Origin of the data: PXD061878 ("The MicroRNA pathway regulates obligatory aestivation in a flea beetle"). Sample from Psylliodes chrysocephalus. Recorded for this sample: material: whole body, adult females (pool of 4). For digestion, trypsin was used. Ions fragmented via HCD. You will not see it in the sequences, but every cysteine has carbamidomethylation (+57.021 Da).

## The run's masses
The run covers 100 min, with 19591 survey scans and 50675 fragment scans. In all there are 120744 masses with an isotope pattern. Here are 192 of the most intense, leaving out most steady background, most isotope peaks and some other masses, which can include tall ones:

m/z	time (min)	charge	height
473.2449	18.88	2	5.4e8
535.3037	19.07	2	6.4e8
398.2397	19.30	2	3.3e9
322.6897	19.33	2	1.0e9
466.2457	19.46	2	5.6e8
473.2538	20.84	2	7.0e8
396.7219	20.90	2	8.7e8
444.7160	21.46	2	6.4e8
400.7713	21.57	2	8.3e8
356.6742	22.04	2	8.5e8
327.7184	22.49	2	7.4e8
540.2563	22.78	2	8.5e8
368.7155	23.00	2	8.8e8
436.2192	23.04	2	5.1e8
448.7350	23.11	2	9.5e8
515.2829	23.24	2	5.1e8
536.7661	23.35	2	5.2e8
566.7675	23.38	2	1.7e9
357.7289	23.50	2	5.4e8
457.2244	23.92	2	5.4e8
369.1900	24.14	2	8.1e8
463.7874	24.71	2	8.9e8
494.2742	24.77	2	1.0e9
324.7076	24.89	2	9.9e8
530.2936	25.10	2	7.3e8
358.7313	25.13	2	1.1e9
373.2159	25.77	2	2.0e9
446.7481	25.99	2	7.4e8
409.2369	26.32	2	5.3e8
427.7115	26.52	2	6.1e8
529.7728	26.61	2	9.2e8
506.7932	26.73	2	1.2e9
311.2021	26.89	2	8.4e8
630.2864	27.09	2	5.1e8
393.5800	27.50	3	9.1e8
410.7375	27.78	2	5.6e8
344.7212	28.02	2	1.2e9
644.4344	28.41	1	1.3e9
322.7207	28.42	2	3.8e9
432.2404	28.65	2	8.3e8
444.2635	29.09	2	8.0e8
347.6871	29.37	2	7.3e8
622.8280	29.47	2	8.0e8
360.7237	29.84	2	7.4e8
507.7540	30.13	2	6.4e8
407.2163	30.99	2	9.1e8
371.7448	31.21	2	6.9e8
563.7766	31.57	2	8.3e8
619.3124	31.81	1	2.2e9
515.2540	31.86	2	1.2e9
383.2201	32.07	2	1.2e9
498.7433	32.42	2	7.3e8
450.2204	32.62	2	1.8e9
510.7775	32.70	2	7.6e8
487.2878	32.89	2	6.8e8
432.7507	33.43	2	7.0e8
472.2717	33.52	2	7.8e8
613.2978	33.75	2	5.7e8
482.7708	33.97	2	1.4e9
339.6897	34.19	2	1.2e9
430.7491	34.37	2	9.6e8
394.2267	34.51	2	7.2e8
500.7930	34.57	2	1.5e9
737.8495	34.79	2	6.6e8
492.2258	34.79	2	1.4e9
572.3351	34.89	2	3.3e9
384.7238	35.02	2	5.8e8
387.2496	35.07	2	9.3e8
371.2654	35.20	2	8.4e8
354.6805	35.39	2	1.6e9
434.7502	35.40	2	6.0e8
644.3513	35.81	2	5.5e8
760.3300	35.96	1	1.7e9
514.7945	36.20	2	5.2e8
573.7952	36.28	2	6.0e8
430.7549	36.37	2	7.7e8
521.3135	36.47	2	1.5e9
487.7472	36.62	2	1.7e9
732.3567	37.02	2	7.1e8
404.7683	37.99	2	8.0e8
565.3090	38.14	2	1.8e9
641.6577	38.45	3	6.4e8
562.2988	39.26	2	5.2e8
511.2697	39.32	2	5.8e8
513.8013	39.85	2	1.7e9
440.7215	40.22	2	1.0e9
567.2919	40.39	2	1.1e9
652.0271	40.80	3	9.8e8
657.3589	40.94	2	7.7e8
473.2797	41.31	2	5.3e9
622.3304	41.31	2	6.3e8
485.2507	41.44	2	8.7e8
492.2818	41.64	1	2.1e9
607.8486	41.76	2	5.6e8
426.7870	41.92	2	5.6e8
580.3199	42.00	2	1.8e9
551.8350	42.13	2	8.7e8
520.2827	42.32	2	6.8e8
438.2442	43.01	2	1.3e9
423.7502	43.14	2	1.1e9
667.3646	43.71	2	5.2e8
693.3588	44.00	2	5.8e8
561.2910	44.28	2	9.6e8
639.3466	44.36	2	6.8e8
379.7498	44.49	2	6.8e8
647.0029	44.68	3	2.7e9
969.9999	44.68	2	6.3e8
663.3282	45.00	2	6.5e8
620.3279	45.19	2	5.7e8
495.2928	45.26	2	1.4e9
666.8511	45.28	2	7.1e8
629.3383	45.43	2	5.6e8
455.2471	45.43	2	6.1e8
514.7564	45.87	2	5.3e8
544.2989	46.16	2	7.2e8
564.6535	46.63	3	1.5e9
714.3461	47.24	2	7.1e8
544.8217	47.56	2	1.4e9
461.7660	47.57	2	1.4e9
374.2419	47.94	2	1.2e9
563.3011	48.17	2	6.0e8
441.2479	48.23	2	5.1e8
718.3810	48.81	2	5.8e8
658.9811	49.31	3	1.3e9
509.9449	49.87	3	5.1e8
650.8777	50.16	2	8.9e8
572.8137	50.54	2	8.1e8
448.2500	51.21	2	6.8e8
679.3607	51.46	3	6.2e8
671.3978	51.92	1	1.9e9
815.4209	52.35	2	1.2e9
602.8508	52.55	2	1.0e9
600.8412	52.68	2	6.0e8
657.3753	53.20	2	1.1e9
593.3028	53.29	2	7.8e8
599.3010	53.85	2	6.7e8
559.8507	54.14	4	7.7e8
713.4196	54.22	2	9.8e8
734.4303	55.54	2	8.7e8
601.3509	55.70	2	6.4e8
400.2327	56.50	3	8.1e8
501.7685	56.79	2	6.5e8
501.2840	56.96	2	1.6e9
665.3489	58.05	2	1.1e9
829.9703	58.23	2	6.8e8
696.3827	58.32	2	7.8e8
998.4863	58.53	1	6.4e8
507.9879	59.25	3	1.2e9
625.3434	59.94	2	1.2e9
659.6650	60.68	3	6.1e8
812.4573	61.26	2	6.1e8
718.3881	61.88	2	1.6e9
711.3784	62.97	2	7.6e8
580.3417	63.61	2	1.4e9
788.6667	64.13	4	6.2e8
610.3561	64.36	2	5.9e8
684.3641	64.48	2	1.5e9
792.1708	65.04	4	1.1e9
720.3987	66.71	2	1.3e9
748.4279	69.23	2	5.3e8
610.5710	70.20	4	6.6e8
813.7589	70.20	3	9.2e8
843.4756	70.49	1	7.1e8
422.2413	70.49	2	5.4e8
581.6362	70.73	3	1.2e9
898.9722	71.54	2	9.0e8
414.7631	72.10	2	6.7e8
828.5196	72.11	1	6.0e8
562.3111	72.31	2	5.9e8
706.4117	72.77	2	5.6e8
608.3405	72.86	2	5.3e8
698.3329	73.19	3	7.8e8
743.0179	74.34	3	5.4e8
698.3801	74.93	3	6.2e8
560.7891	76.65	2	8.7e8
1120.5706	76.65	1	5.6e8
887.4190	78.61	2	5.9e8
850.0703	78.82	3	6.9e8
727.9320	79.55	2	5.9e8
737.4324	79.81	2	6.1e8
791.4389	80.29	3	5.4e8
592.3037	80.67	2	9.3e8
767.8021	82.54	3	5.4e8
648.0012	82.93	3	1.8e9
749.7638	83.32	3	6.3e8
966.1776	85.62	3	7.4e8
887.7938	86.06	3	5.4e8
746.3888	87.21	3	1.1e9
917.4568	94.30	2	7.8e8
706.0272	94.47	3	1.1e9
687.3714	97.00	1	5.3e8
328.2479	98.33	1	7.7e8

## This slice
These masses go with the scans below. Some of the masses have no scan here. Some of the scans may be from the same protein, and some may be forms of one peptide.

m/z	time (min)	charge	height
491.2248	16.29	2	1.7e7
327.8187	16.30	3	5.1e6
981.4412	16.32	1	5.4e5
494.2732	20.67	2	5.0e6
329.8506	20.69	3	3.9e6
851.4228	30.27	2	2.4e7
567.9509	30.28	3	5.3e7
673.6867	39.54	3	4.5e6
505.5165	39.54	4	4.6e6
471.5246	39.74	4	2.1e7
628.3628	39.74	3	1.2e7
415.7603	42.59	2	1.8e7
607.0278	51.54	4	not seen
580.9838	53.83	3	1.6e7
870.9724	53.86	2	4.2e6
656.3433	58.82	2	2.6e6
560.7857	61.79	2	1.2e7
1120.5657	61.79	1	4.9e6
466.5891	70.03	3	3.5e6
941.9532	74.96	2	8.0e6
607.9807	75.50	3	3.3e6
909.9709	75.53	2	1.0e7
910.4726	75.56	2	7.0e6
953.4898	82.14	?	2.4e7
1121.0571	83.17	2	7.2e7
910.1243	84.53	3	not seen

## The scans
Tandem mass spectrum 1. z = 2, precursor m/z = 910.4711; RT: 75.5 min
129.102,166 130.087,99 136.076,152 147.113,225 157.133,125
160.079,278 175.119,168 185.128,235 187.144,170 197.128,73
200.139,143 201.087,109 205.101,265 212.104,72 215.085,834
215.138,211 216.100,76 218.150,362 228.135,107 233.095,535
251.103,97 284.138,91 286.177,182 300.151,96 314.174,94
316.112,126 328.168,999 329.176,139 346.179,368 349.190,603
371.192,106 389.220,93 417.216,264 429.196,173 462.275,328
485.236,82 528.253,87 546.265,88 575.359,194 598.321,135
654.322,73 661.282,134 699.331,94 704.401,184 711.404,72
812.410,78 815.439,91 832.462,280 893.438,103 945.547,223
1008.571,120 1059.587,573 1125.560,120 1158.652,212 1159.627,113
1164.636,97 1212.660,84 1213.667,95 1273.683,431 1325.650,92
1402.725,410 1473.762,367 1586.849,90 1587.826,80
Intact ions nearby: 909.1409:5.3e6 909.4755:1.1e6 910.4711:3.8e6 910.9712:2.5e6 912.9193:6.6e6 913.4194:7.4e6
Peak annotations:
mz,ion
147.11,y1+ +K
218.15,y2+ +A
349.19,y3+ +M
462.28,y4+ +I
575.36,y5+ +L
704.40,y6+ +E
832.46,y7+ +Q
945.55,y8+ +L
1059.59,y9+ +N
1158.65,y10+ +V
1273.68,y11+ +D
1402.73,y12+ +E
1473.76,y13+ +A
1586.85,y14+ +L
233.10,b2+ +MT
346.18,b3+ +L
417.22,b4+ +A
546.27,b5+ +E
661.28,b6+ +D
129.10,y1-H2O+
130.09,y1-NH3+
200.14,y2-H2O+
815.44,y7-NH3+
215.09,b2-H2O+
328.17,b3-H2O+
528.25,b5-H2O+
205.10,a2+
389.22,a4+
157.13,internal-LA-CO
185.13,internal-LA
187.14,internal-TL-CO
197.13,internal-TL-H2O
201.09,internal-AE
215.14,internal-TL
228.14,internal-NL
286.18,internal-TLA
316.11,internal-AED
371.19,internal-LQE
429.20,internal-LAED
485.24,internal-NLQE
Putative peptide: MTLAEDVNLQELIMAK picked at isotope +1 0.99
Source protein: AAA+ ATPase domain-containing protein (PSYICH_LOCUS3069, A0A9P0GA44)

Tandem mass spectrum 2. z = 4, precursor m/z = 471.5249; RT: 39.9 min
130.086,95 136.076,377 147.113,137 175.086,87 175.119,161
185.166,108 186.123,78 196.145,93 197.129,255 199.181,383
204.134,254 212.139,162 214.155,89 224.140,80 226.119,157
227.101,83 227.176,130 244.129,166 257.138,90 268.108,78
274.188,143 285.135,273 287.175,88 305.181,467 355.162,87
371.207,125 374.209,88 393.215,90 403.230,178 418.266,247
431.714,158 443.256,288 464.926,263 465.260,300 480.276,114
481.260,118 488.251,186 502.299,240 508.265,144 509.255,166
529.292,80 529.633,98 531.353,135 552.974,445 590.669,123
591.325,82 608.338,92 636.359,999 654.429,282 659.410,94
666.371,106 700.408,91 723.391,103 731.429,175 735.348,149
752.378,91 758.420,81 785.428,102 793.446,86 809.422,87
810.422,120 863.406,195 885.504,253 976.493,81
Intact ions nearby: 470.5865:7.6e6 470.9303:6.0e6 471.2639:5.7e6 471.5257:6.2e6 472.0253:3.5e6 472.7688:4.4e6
Peak annotations:
mz,ion
175.12,y1+ +R
287.18,y4++ +ELR
785.43,y6+ +PD
393.22,y6++
636.36,y10++
700.41,y11++ +K
793.45,y13++ +AD
529.29,y13+++
552.97,y14+++ +A
885.50,y15++ +L
590.67,y15+++
443.26,y15++++
227.18,b2+ +IL
199.18,a2+
374.21,internal-PYI
502.30,internal-KPYI
136.08,immonium Y
Putative peptide: ILAADKPYILPDELRR 0.99
Source protein: Alpha-actinin, sarcomeric (PSYICH_LOCUS5733, A0A9P0CRR4)
Likely interfering peptide: QLFHPEQLITGK, charge 3, m/z 470.93; its peaks: y1+ 147.11, y2+ 204.13, y3+ 305.18, y4+ 418.27, y5+ 531.35, y6+ 659.41, b6+ 752.38

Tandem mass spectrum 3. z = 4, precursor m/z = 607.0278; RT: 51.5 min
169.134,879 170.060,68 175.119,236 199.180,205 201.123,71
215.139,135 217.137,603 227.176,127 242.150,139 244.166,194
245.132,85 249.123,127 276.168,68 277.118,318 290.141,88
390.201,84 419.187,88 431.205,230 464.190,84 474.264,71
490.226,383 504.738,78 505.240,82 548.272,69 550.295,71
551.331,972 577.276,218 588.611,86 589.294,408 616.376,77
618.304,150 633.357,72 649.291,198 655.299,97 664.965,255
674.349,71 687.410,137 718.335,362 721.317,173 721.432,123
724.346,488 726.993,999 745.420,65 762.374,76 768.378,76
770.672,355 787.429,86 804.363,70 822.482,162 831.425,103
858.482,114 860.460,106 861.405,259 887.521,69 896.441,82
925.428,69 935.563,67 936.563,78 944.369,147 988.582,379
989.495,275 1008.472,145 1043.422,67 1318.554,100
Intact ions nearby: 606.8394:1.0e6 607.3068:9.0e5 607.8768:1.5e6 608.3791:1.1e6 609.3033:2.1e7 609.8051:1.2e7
Peak annotations:
mz,ion
175.12,y1+ +R
464.19,y3+ +CE
577.28,y4+ +I
724.35,y5+ +F
861.41,y6+ +H
1008.47,y7+ +F
504.74,y7++
618.30,y9++ +VQ
804.36,y12++ +PCD
588.61,y13+++ +R
664.97,y15+++ +ND
726.99,y16+++ +W
770.67,y17+++ +M
245.13,b2+ +LM
217.14,a2+
505.24,y7++ isotope
Putative peptide: LMWNDRPCDVQFHFICER picked at isotope +2 0.98
Source protein: C-type lectin domain-containing protein (PSYICH_LOCUS14281, A0A9P0D938)

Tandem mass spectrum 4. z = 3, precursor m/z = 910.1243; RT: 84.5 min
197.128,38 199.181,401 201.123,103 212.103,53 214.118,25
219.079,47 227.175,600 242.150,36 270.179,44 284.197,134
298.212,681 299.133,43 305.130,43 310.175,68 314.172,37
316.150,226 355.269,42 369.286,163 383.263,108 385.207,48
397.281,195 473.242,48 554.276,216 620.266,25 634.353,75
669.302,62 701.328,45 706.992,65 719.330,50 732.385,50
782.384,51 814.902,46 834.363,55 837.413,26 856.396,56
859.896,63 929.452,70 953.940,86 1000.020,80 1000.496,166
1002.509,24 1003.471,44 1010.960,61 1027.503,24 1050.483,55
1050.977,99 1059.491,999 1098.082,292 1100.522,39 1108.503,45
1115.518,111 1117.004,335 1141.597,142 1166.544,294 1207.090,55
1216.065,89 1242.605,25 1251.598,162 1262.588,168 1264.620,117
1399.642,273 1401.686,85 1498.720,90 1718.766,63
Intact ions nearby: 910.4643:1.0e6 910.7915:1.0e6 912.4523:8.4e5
Peak annotations:
mz,ion
554.28,y4+
669.30,y5+ +D
782.38,y6+ +L
929.45,y7+ +F
1000.50,y8+ +A
1115.52,y9+ +D
1262.59,y10+ +F
1399.64,y11+ +H
1498.72,y12+ +V
859.90,y14++ +GY
953.94,y16++ +ST
1010.96,y17++ +N
1059.49,y18++ +P
1117.00,y19++ +D
1166.54,y20++ +V
1216.07,y21++ +V
1251.60,y22++ +A
227.18,b2+ +IL
298.21,b3+ +A
397.28,b4+ +V
1050.48,y18-H2O++
1050.98,y18-NH3++
1108.50,y19-NH3++
1242.61,y22-H2O++
199.18,a2+
369.29,a4+
212.10,internal-PN
270.18,internal-AVV
284.20,internal-LAV
299.13,internal-PNS
314.17,internal-VVD
383.26,internal-LAVV
385.21,internal-AVVD
620.27,internal-PNSTGY
Putative peptide: ILAVVDPNSTGYVHFDAFLDFMTR 0.99
Source protein: Alpha-actinin, sarcomeric (PSYICH_LOCUS5733, A0A9P0CRR4)

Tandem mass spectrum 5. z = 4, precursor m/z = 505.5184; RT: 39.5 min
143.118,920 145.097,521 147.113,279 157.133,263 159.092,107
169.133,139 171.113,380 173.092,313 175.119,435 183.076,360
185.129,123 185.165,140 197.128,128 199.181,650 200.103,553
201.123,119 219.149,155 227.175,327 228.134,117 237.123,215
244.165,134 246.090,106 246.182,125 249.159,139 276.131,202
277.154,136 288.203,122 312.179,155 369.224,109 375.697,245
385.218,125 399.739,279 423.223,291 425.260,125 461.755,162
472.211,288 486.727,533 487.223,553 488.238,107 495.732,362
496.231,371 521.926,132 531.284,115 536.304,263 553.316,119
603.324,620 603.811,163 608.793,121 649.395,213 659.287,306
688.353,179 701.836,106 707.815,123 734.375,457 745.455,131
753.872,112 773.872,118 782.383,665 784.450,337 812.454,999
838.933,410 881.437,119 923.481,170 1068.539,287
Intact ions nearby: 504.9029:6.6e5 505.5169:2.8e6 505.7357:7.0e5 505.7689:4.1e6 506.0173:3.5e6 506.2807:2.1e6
Peak annotations:
mz,ion
175.12,y1+ +R
312.18,y2+ +H
425.26,y3+ +L
553.32,y4+ +Q
1068.54,y9+
688.35,y12++ +GLH
753.87,y13++ +M
782.38,y14++ +G
521.93,y14+++
838.93,y15++ +I
171.11,b2+ +AV
773.87,y14-NH3++
143.12,a2+
244.17,a3+
246.09,internal-GMG
Putative peptide: AVTAIGMGLHGTLEDQLHR 0.99
Source protein: Alpha-actinin, sarcomeric (PSYICH_LOCUS5733, A0A9P0CRR4)

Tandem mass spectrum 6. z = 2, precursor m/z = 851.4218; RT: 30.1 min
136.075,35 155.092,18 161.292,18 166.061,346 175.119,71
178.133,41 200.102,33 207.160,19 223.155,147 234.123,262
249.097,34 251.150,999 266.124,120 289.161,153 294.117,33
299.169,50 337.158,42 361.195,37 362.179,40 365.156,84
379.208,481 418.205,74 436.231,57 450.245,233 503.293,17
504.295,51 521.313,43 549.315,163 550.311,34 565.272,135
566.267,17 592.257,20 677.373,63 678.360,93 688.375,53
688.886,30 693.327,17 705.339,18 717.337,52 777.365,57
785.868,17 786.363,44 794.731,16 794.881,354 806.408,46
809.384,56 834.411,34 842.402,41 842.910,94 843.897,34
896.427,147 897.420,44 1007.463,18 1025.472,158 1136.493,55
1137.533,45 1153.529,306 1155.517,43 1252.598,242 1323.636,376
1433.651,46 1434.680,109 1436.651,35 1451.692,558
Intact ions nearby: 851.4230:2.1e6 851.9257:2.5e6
Peak annotations:
mz,ion
175.12,y1+ +R
289.16,y2+ +N
418.21,y3+ +E
565.27,y4+ +F
678.36,y5+ +I
896.43,y7+ +SM
1025.47,y8+ +E
1153.53,y9+ +Q
1252.60,y10+ +V
1323.64,y11+ +A
1451.69,y12+ +Q
794.88,y13++ +H
251.15,b2+ +IH
379.21,b3+ +Q
450.25,b4+ +A
549.32,b5+ +V
677.37,b6+ +Q
806.41,b7+ +E
1136.49,y9-NH3+
1434.68,y12-NH3+
785.87,y13-H2O++
786.36,y13-NH3++
361.20,b3-H2O+
362.18,b3-NH3+
1007.46,b9-NH3+
223.16,a2+
842.91,p-NH3++
200.10,internal-QA
266.12,internal-HQ
299.17,internal-QAV
436.23,internal-HQAV
Putative peptide: IHQAVQESMIFENR 0.99
Source protein: Alpha-actinin, sarcomeric (PSYICH_LOCUS5733, A0A9P0CRR4)

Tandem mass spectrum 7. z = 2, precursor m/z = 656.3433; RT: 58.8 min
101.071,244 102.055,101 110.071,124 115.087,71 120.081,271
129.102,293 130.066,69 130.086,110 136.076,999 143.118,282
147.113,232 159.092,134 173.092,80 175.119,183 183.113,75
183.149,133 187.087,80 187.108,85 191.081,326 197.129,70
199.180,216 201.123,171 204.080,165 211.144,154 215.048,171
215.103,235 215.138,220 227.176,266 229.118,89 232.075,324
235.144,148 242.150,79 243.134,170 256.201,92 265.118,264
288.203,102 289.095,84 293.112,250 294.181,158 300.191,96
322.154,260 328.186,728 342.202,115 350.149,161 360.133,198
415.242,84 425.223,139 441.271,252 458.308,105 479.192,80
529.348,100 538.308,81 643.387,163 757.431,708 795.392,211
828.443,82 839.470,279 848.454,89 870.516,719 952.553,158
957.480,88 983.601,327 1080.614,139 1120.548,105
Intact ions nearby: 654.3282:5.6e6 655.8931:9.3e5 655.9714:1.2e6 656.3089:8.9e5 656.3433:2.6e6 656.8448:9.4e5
Peak annotations:
mz,ion
147.11,y1+ +K
294.18,y2+ +F
425.22,y3+ +M
538.31,y4+ +L
839.47,y7+ +STL
952.55,y8+ +I
1080.61,y9+ +Q
232.08,b2+ +AC
360.13,b3+ +Q
129.10,y1-H2O+
130.09,y1-NH3+
204.08,a2+
101.07,immonium Q
120.08,immonium F
Putative peptide: ACQISTLLMFK 0.99
Source protein: Poly(A) RNA polymerase mitochondrial-like central palm domain-containing protein (PSYICH_LOCUS1158, A0A9P0CEZ5)

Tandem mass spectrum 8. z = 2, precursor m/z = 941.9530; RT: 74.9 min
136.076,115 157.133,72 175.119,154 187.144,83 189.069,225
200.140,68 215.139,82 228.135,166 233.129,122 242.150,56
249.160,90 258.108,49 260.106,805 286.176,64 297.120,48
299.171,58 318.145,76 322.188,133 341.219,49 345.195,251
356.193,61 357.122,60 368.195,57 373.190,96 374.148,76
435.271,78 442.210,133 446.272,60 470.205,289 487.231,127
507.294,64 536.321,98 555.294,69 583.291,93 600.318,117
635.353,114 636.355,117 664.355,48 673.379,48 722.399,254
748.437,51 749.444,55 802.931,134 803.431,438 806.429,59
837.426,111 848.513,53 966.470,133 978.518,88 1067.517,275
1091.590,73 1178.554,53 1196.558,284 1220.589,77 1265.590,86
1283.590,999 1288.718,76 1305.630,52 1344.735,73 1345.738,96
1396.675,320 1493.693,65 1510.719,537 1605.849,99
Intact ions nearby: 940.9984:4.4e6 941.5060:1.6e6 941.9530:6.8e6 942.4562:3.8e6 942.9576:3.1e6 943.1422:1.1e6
Peak annotations:
mz,ion
175.12,y1+ +R
322.19,y2+ +F
435.27,y3+ +L
536.32,y4+ +T
722.40,y5+ +W
837.43,y6+ +D
966.47,y7+ +E
1067.52,y8+ +T
1196.56,y9+ +E
1283.59,y10+ +S
1396.68,y11+ +L
1510.72,y12+ +N
189.07,b2+ +MG
260.11,b3+ +A
373.19,b4+ +I
487.23,b5+ +N
600.32,b6+ +L
1178.55,y9-H2O+
1265.59,y10-H2O+
1493.69,y12-NH3+
470.21,b5-NH3+
583.29,b6-NH3+
345.20,a4+
187.14,internal-TL-CO
200.14,internal-IN-CO
215.14,internal-TL
228.14,internal-IN
242.15,internal-GAI
299.17,internal-AIN
341.22,internal-INL
356.19,internal-GAIN
Putative peptide: MGAINLSETEDWTLFR 0.99
Source protein: N-acetyltransferase domain-containing protein (PSYICH_LOCUS9070, A0A9P0GGN0)

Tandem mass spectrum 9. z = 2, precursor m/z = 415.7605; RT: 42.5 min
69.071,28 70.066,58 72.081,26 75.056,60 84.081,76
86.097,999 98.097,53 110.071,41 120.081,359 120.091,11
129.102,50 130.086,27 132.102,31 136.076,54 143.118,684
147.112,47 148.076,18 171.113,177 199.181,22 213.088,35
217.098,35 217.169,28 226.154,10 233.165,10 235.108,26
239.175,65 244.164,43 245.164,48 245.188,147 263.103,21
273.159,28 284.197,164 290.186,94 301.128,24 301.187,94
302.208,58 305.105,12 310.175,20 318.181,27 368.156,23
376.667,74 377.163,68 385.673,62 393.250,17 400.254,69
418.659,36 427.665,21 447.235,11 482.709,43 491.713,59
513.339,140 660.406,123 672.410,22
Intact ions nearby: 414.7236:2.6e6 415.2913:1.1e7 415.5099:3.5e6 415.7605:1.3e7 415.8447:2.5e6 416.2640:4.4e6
Peak annotations: none
Putative peptide: no reliable match

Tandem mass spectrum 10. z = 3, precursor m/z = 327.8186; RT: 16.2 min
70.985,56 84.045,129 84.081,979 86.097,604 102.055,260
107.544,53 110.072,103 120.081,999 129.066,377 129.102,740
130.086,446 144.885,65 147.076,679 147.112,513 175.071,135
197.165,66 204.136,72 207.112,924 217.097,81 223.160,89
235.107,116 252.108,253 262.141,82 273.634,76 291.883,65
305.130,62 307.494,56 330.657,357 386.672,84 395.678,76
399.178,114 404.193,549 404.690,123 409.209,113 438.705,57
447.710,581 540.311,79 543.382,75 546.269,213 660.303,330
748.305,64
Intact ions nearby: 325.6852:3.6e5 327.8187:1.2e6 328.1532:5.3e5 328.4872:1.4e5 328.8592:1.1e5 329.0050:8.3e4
Peak annotations:
mz,ion
147.11,y1+ +K
262.14,y2+ +D
409.21,y3+ +F
546.27,y4+ +H
273.63,y4++
660.30,y5+ +N
330.66,y5++
404.19,y6++ +F
447.71,y7++ +S
175.07,b2+ +SS
129.10,y1-H2O+
130.09,y1-NH3+
395.68,y6-NH3++
438.71,y7-H2O++
147.08,a2+
207.11,internal-SF-CO
217.10,internal-SF-H2O
235.11,internal-SF
252.11,internal-NH
399.18,internal-FNH
84.08,immonium K-NH3
110.07,immonium H
120.08,immonium F
Putative peptide: SSFNHFDK 0.99
Source protein: Alpha-actinin, sarcomeric (PSYICH_LOCUS5733, A0A9P0CRR4)

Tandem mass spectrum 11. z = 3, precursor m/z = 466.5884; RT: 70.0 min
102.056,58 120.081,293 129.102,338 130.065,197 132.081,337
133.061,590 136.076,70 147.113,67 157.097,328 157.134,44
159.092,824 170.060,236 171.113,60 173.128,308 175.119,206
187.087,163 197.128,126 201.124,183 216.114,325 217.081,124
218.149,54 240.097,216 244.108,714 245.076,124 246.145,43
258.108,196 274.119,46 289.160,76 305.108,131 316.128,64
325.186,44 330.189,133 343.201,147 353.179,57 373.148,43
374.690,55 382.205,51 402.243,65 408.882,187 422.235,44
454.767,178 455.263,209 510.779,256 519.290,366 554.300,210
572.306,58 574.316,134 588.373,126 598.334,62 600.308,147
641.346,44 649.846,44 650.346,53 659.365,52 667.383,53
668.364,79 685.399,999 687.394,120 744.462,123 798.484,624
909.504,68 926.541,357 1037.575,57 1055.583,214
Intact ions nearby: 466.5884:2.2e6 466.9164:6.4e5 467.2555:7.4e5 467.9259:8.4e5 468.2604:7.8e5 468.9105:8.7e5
Peak annotations:
mz,ion
175.12,y1+ +R
289.16,y2+ +N
402.24,y3+ +I
685.40,y6+ +LTS(-18.01)
343.20,y6++
798.48,y7+ +L
926.54,y8+ +Q
1055.58,y9+ +E
649.85,y11++ +GW
157.10,b2+ +VG
554.30,y5-H2O+
667.38,y6-H2O+
454.77,y8-H2O++
455.26,y8-NH3++
1037.58,y9-H2O+
519.29,y9-H2O++
129.10,a2+
216.11,internal-GW-CO
240.10,internal-EQ-H2O
244.11,internal-GW
258.11,internal-EQ
316.13,internal-WE
373.15,internal-GWE
102.06,immonium E
159.09,immonium W
650.35,y11++ isotope
Putative peptide: VGWEQLLTS(-18.01)INR 0.55; else VGWEQLLT(-18.01)SINR 0.35
Same sequence; the site is what is uncertain.
Source protein: Alpha-actinin, sarcomeric (PSYICH_LOCUS5733, A0A9P0CRR4)

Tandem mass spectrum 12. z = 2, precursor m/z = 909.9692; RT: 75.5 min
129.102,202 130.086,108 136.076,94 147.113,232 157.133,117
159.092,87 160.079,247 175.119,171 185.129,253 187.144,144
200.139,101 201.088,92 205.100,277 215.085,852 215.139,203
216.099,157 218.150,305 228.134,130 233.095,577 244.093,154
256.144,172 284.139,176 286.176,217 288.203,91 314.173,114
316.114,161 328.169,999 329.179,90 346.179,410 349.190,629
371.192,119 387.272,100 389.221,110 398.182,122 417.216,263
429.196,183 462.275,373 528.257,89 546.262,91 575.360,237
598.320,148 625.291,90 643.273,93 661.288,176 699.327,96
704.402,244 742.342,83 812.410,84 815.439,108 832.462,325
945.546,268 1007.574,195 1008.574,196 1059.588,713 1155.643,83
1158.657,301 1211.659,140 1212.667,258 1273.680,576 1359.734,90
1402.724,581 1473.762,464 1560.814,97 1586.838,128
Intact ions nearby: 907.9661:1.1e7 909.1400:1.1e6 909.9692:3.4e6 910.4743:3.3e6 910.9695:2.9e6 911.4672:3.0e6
Peak annotations:
mz,ion
147.11,y1+ +K
218.15,y2+ +A
349.19,y3+ +M
462.28,y4+ +I
575.36,y5+ +L
704.40,y6+ +E
832.46,y7+ +Q
945.55,y8+ +L
1059.59,y9+ +N
1158.66,y10+ +V
1273.68,y11+ +D
1402.72,y12+ +E
1473.76,y13+ +A
1586.84,y14+ +L
233.10,b2+ +MT
346.18,b3+ +L
417.22,b4+ +A
546.26,b5+ +E
661.29,b6+ +D
129.10,y1-H2O+
130.09,y1-NH3+
200.14,y2-H2O+
815.44,y7-NH3+
215.09,b2-H2O+
328.17,b3-H2O+
643.27,b6-H2O+
742.34,b7-H2O+
205.10,a2+
389.22,a4+
157.13,internal-LA-CO
185.13,internal-LA
187.14,internal-TL-CO
201.09,internal-AE
215.14,internal-TL
228.13,internal-NL
286.18,internal-TLA
314.17,internal-LAE
316.11,internal-AED
371.19,internal-LQE
429.20,internal-LAED
Putative peptide: MTLAEDVNLQELIMAK 0.99
Source protein: AAA+ ATPase domain-containing protein (PSYICH_LOCUS3069, A0A9P0GA44)

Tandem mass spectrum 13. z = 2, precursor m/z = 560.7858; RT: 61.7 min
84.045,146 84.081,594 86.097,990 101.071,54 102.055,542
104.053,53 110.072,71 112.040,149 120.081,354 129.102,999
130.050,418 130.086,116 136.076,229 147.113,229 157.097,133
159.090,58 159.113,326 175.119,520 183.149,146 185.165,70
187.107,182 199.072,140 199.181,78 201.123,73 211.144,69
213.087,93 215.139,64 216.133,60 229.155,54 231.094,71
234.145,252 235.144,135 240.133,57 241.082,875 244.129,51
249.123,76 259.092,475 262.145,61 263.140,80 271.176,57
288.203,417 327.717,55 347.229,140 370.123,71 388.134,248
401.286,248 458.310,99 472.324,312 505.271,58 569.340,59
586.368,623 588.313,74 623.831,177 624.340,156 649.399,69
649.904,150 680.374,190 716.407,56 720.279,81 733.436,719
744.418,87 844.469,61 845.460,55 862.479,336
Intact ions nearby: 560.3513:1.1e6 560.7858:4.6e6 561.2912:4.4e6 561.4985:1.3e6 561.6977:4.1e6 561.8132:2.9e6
Peak annotations:
mz,ion
175.12,y1+ +R
288.20,y2+ +I
401.29,y3+ +I
472.32,y4+ +A
586.37,y5+ +N
733.44,y6+ +F
862.48,y7+ +E
130.05,b1+ +(+42.01)-S
259.09,b2+ +E
388.13,b3+ +E
720.28,b6+ +FNA
271.18,y2-NH3+
569.34,y5-NH3+
716.41,y6-NH3+
844.47,y7-H2O+
845.46,y7-NH3+
241.08,b2-H2O+
370.12,b3-H2O+
102.06,a1+
231.09,a2+
84.05,immonium E-H2O
86.10,immonium L/I
120.08,immonium F
Putative peptide: (+42.01)-SEEFNAIIR 0.99
Source protein: N-acetyltransferase domain-containing protein (PSYICH_LOCUS9070, A0A9P0GGN0)

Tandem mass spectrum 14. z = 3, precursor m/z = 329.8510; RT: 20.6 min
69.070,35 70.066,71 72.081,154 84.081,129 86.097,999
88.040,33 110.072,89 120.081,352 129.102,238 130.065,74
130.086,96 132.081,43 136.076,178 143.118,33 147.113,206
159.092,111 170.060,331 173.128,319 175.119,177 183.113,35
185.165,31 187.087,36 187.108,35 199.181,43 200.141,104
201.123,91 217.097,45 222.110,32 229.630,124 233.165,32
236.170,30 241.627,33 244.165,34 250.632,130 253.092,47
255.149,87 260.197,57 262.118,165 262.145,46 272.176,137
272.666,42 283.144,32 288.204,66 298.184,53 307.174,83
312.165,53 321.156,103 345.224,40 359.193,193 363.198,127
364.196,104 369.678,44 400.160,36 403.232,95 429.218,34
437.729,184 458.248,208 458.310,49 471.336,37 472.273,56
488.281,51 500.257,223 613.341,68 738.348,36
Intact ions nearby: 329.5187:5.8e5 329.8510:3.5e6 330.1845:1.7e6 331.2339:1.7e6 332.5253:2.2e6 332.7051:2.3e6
Peak annotations:
mz,ion
175.12,y1+ +R
363.20,y3+ +TS
500.26,y4+ +H
250.63,y4++
613.34,y5+ +I
307.17,y5++
364.20,y6++ +N
437.73,y7++ +F
488.28,b4+
241.63,y4-H2O++
429.22,y7-NH3++
233.17,a2+
86.10,immonium L/I
110.07,immonium H
120.08,immonium F
Putative peptide: IFNIHTSR 0.99
Source protein: AAA+ ATPase domain-containing protein (PSYICH_LOCUS3069, A0A9P0GA44)

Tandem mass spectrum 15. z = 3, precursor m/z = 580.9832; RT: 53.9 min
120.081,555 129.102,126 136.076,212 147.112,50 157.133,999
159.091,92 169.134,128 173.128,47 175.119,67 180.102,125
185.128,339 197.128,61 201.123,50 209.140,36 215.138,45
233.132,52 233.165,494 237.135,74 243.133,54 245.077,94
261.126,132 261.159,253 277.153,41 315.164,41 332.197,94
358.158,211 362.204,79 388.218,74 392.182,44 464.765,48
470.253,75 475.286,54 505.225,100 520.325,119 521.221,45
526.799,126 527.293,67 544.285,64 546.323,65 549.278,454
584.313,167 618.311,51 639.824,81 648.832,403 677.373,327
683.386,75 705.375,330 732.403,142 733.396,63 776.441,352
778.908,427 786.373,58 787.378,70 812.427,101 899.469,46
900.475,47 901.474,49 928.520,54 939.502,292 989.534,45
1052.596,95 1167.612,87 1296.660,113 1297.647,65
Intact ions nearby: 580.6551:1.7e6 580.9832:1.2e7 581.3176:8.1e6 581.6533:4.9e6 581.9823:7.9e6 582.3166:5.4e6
Peak annotations:
mz,ion
175.12,y1+ +R
549.28,y4+ +PNY
677.37,y5+ +K
776.44,y6+ +V
939.50,y7+ +Y
470.25,y7++
1052.60,y8+ +L
526.80,y8++
1167.61,y9+ +D
584.31,y9++
1296.66,y10+ +E
648.83,y10++
705.38,y11++ +L
778.91,y12++ +F
185.13,b2+ +AI
332.20,b3+ +F
639.82,y10-H2O++
157.13,a2+
215.14,internal-LE-CO
233.17,internal-IF-CO
243.13,internal-LE
245.08,internal-ED
261.16,internal-IF
277.15,internal-LY
358.16,internal-LED
392.18,internal-DLY
505.23,internal-FLED
521.22,internal-EDLY
120.08,immonium F
136.08,immonium Y
Putative peptide: AIFLEDLYVKPNYR 0.99
Source protein: N-acetyltransferase domain-containing protein (PSYICH_LOCUS9070, A0A9P0GGN0)

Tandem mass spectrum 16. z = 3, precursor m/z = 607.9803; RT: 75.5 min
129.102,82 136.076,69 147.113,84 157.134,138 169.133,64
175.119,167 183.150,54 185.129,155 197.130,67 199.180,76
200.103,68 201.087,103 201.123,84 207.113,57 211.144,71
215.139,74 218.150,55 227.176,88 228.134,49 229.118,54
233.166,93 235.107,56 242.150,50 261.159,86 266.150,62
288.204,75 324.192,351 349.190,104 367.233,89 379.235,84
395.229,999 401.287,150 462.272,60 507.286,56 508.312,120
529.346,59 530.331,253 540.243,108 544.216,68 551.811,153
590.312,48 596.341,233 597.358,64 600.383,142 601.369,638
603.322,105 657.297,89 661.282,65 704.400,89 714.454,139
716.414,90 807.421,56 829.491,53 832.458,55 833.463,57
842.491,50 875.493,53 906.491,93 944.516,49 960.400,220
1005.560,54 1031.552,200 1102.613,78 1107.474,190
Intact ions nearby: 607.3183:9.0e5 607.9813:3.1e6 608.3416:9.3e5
Peak annotations:
mz,ion
147.11,y1+ +K
218.15,y2+ +A
349.19,y3+ +M
462.27,y4+ +I
704.40,y6+ +EL
832.46,y7+ +Q
661.28,b6+
129.10,y1-H2O+
201.12,y2-NH3+
833.46,y7+ isotope
Putative peptide: MTLAEDVN(+0.98)LQELIMAK picked at isotope +2 0.80
Source protein: AAA+ ATPase domain-containing protein (PSYICH_LOCUS3069, A0A9P0GA44), if the peptide is right

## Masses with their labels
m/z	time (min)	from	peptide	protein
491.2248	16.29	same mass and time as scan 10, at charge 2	SSFNHFDK	Alpha-actinin, sarcomeric (A0A9P0CRR4)
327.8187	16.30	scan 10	SSFNHFDK	Alpha-actinin, sarcomeric (A0A9P0CRR4)
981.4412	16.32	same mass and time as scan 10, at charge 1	SSFNHFDK	Alpha-actinin, sarcomeric (A0A9P0CRR4)
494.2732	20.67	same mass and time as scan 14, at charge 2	IFNIHTSR	AAA+ ATPase domain-containing protein (A0A9P0GA44)
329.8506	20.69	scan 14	IFNIHTSR	AAA+ ATPase domain-containing protein (A0A9P0GA44)
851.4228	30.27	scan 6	IHQAVQESMIFENR	Alpha-actinin, sarcomeric (A0A9P0CRR4)
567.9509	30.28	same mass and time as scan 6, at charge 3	IHQAVQESMIFENR	Alpha-actinin, sarcomeric (A0A9P0CRR4)
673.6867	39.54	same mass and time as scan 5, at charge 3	AVTAIGMGLHGTLEDQLHR	Alpha-actinin, sarcomeric (A0A9P0CRR4)
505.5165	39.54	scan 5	AVTAIGMGLHGTLEDQLHR	Alpha-actinin, sarcomeric (A0A9P0CRR4)
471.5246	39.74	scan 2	ILAADKPYILPDELRR	Alpha-actinin, sarcomeric (A0A9P0CRR4)
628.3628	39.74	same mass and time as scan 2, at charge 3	ILAADKPYILPDELRR	Alpha-actinin, sarcomeric (A0A9P0CRR4)
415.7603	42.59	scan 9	unknown	-
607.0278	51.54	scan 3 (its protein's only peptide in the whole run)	LMWNDRPCDVQFHFICER picked at isotope +2	C-type lectin domain-containing protein (A0A9P0D938) (rests on one peptide)
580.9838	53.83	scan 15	AIFLEDLYVKPNYR	N-acetyltransferase domain-containing protein (A0A9P0GGN0)
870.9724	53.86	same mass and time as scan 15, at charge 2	AIFLEDLYVKPNYR	N-acetyltransferase domain-containing protein (A0A9P0GGN0)
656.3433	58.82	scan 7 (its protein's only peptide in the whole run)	ACQISTLLMFK	Poly(A) RNA polymerase mitochondrial-like central palm domain-containing protein (A0A9P0CEZ5) (rests on one peptide)
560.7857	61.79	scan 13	(+42.01)-SEEFNAIIR	N-acetyltransferase domain-containing protein (A0A9P0GGN0)
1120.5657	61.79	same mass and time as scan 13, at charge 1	(+42.01)-SEEFNAIIR	N-acetyltransferase domain-containing protein (A0A9P0GGN0)
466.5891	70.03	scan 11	VGWEQLLTS(-18.01)INR (site uncertain)	Alpha-actinin, sarcomeric (A0A9P0CRR4)
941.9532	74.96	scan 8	MGAINLSETEDWTLFR	N-acetyltransferase domain-containing protein (A0A9P0GGN0)
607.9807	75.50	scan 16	MTLAEDVN(+0.98)LQELIMAK picked at isotope +2 (uncertain)	AAA+ ATPase domain-containing protein (A0A9P0GA44), if the peptide is right
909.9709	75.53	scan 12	MTLAEDVNLQELIMAK	AAA+ ATPase domain-containing protein (A0A9P0GA44)
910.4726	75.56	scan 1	MTLAEDVNLQELIMAK picked at isotope +1	AAA+ ATPase domain-containing protein (A0A9P0GA44)
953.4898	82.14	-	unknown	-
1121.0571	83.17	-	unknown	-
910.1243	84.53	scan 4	ILAVVDPNSTGYVHFDAFLDFMTR	Alpha-actinin, sarcomeric (A0A9P0CRR4)

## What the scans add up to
- Scans 1, 12 and 14: 2 peptides of AAA+ ATPase domain-containing protein (PSYICH_LOCUS3069, A0A9P0GA44). These scans cover residues 362-385 of its 438 residues. Scan 16 may belong here too.
- Scans 2, 4, 5, 6, 10 and 11: 6 peptides of Alpha-actinin, sarcomeric (PSYICH_LOCUS5733, A0A9P0CRR4). These scans cover residues 699-717, 738-751, 762-773, 800-807, 842-865 and 882-897 of its 939 residues.
- Scans 8, 13 and 15: 3 peptides of N-acetyltransferase domain-containing protein (PSYICH_LOCUS9070, A0A9P0GGN0). These scans cover residues 2-10, 85-98 and 139-154 of its 165 residues.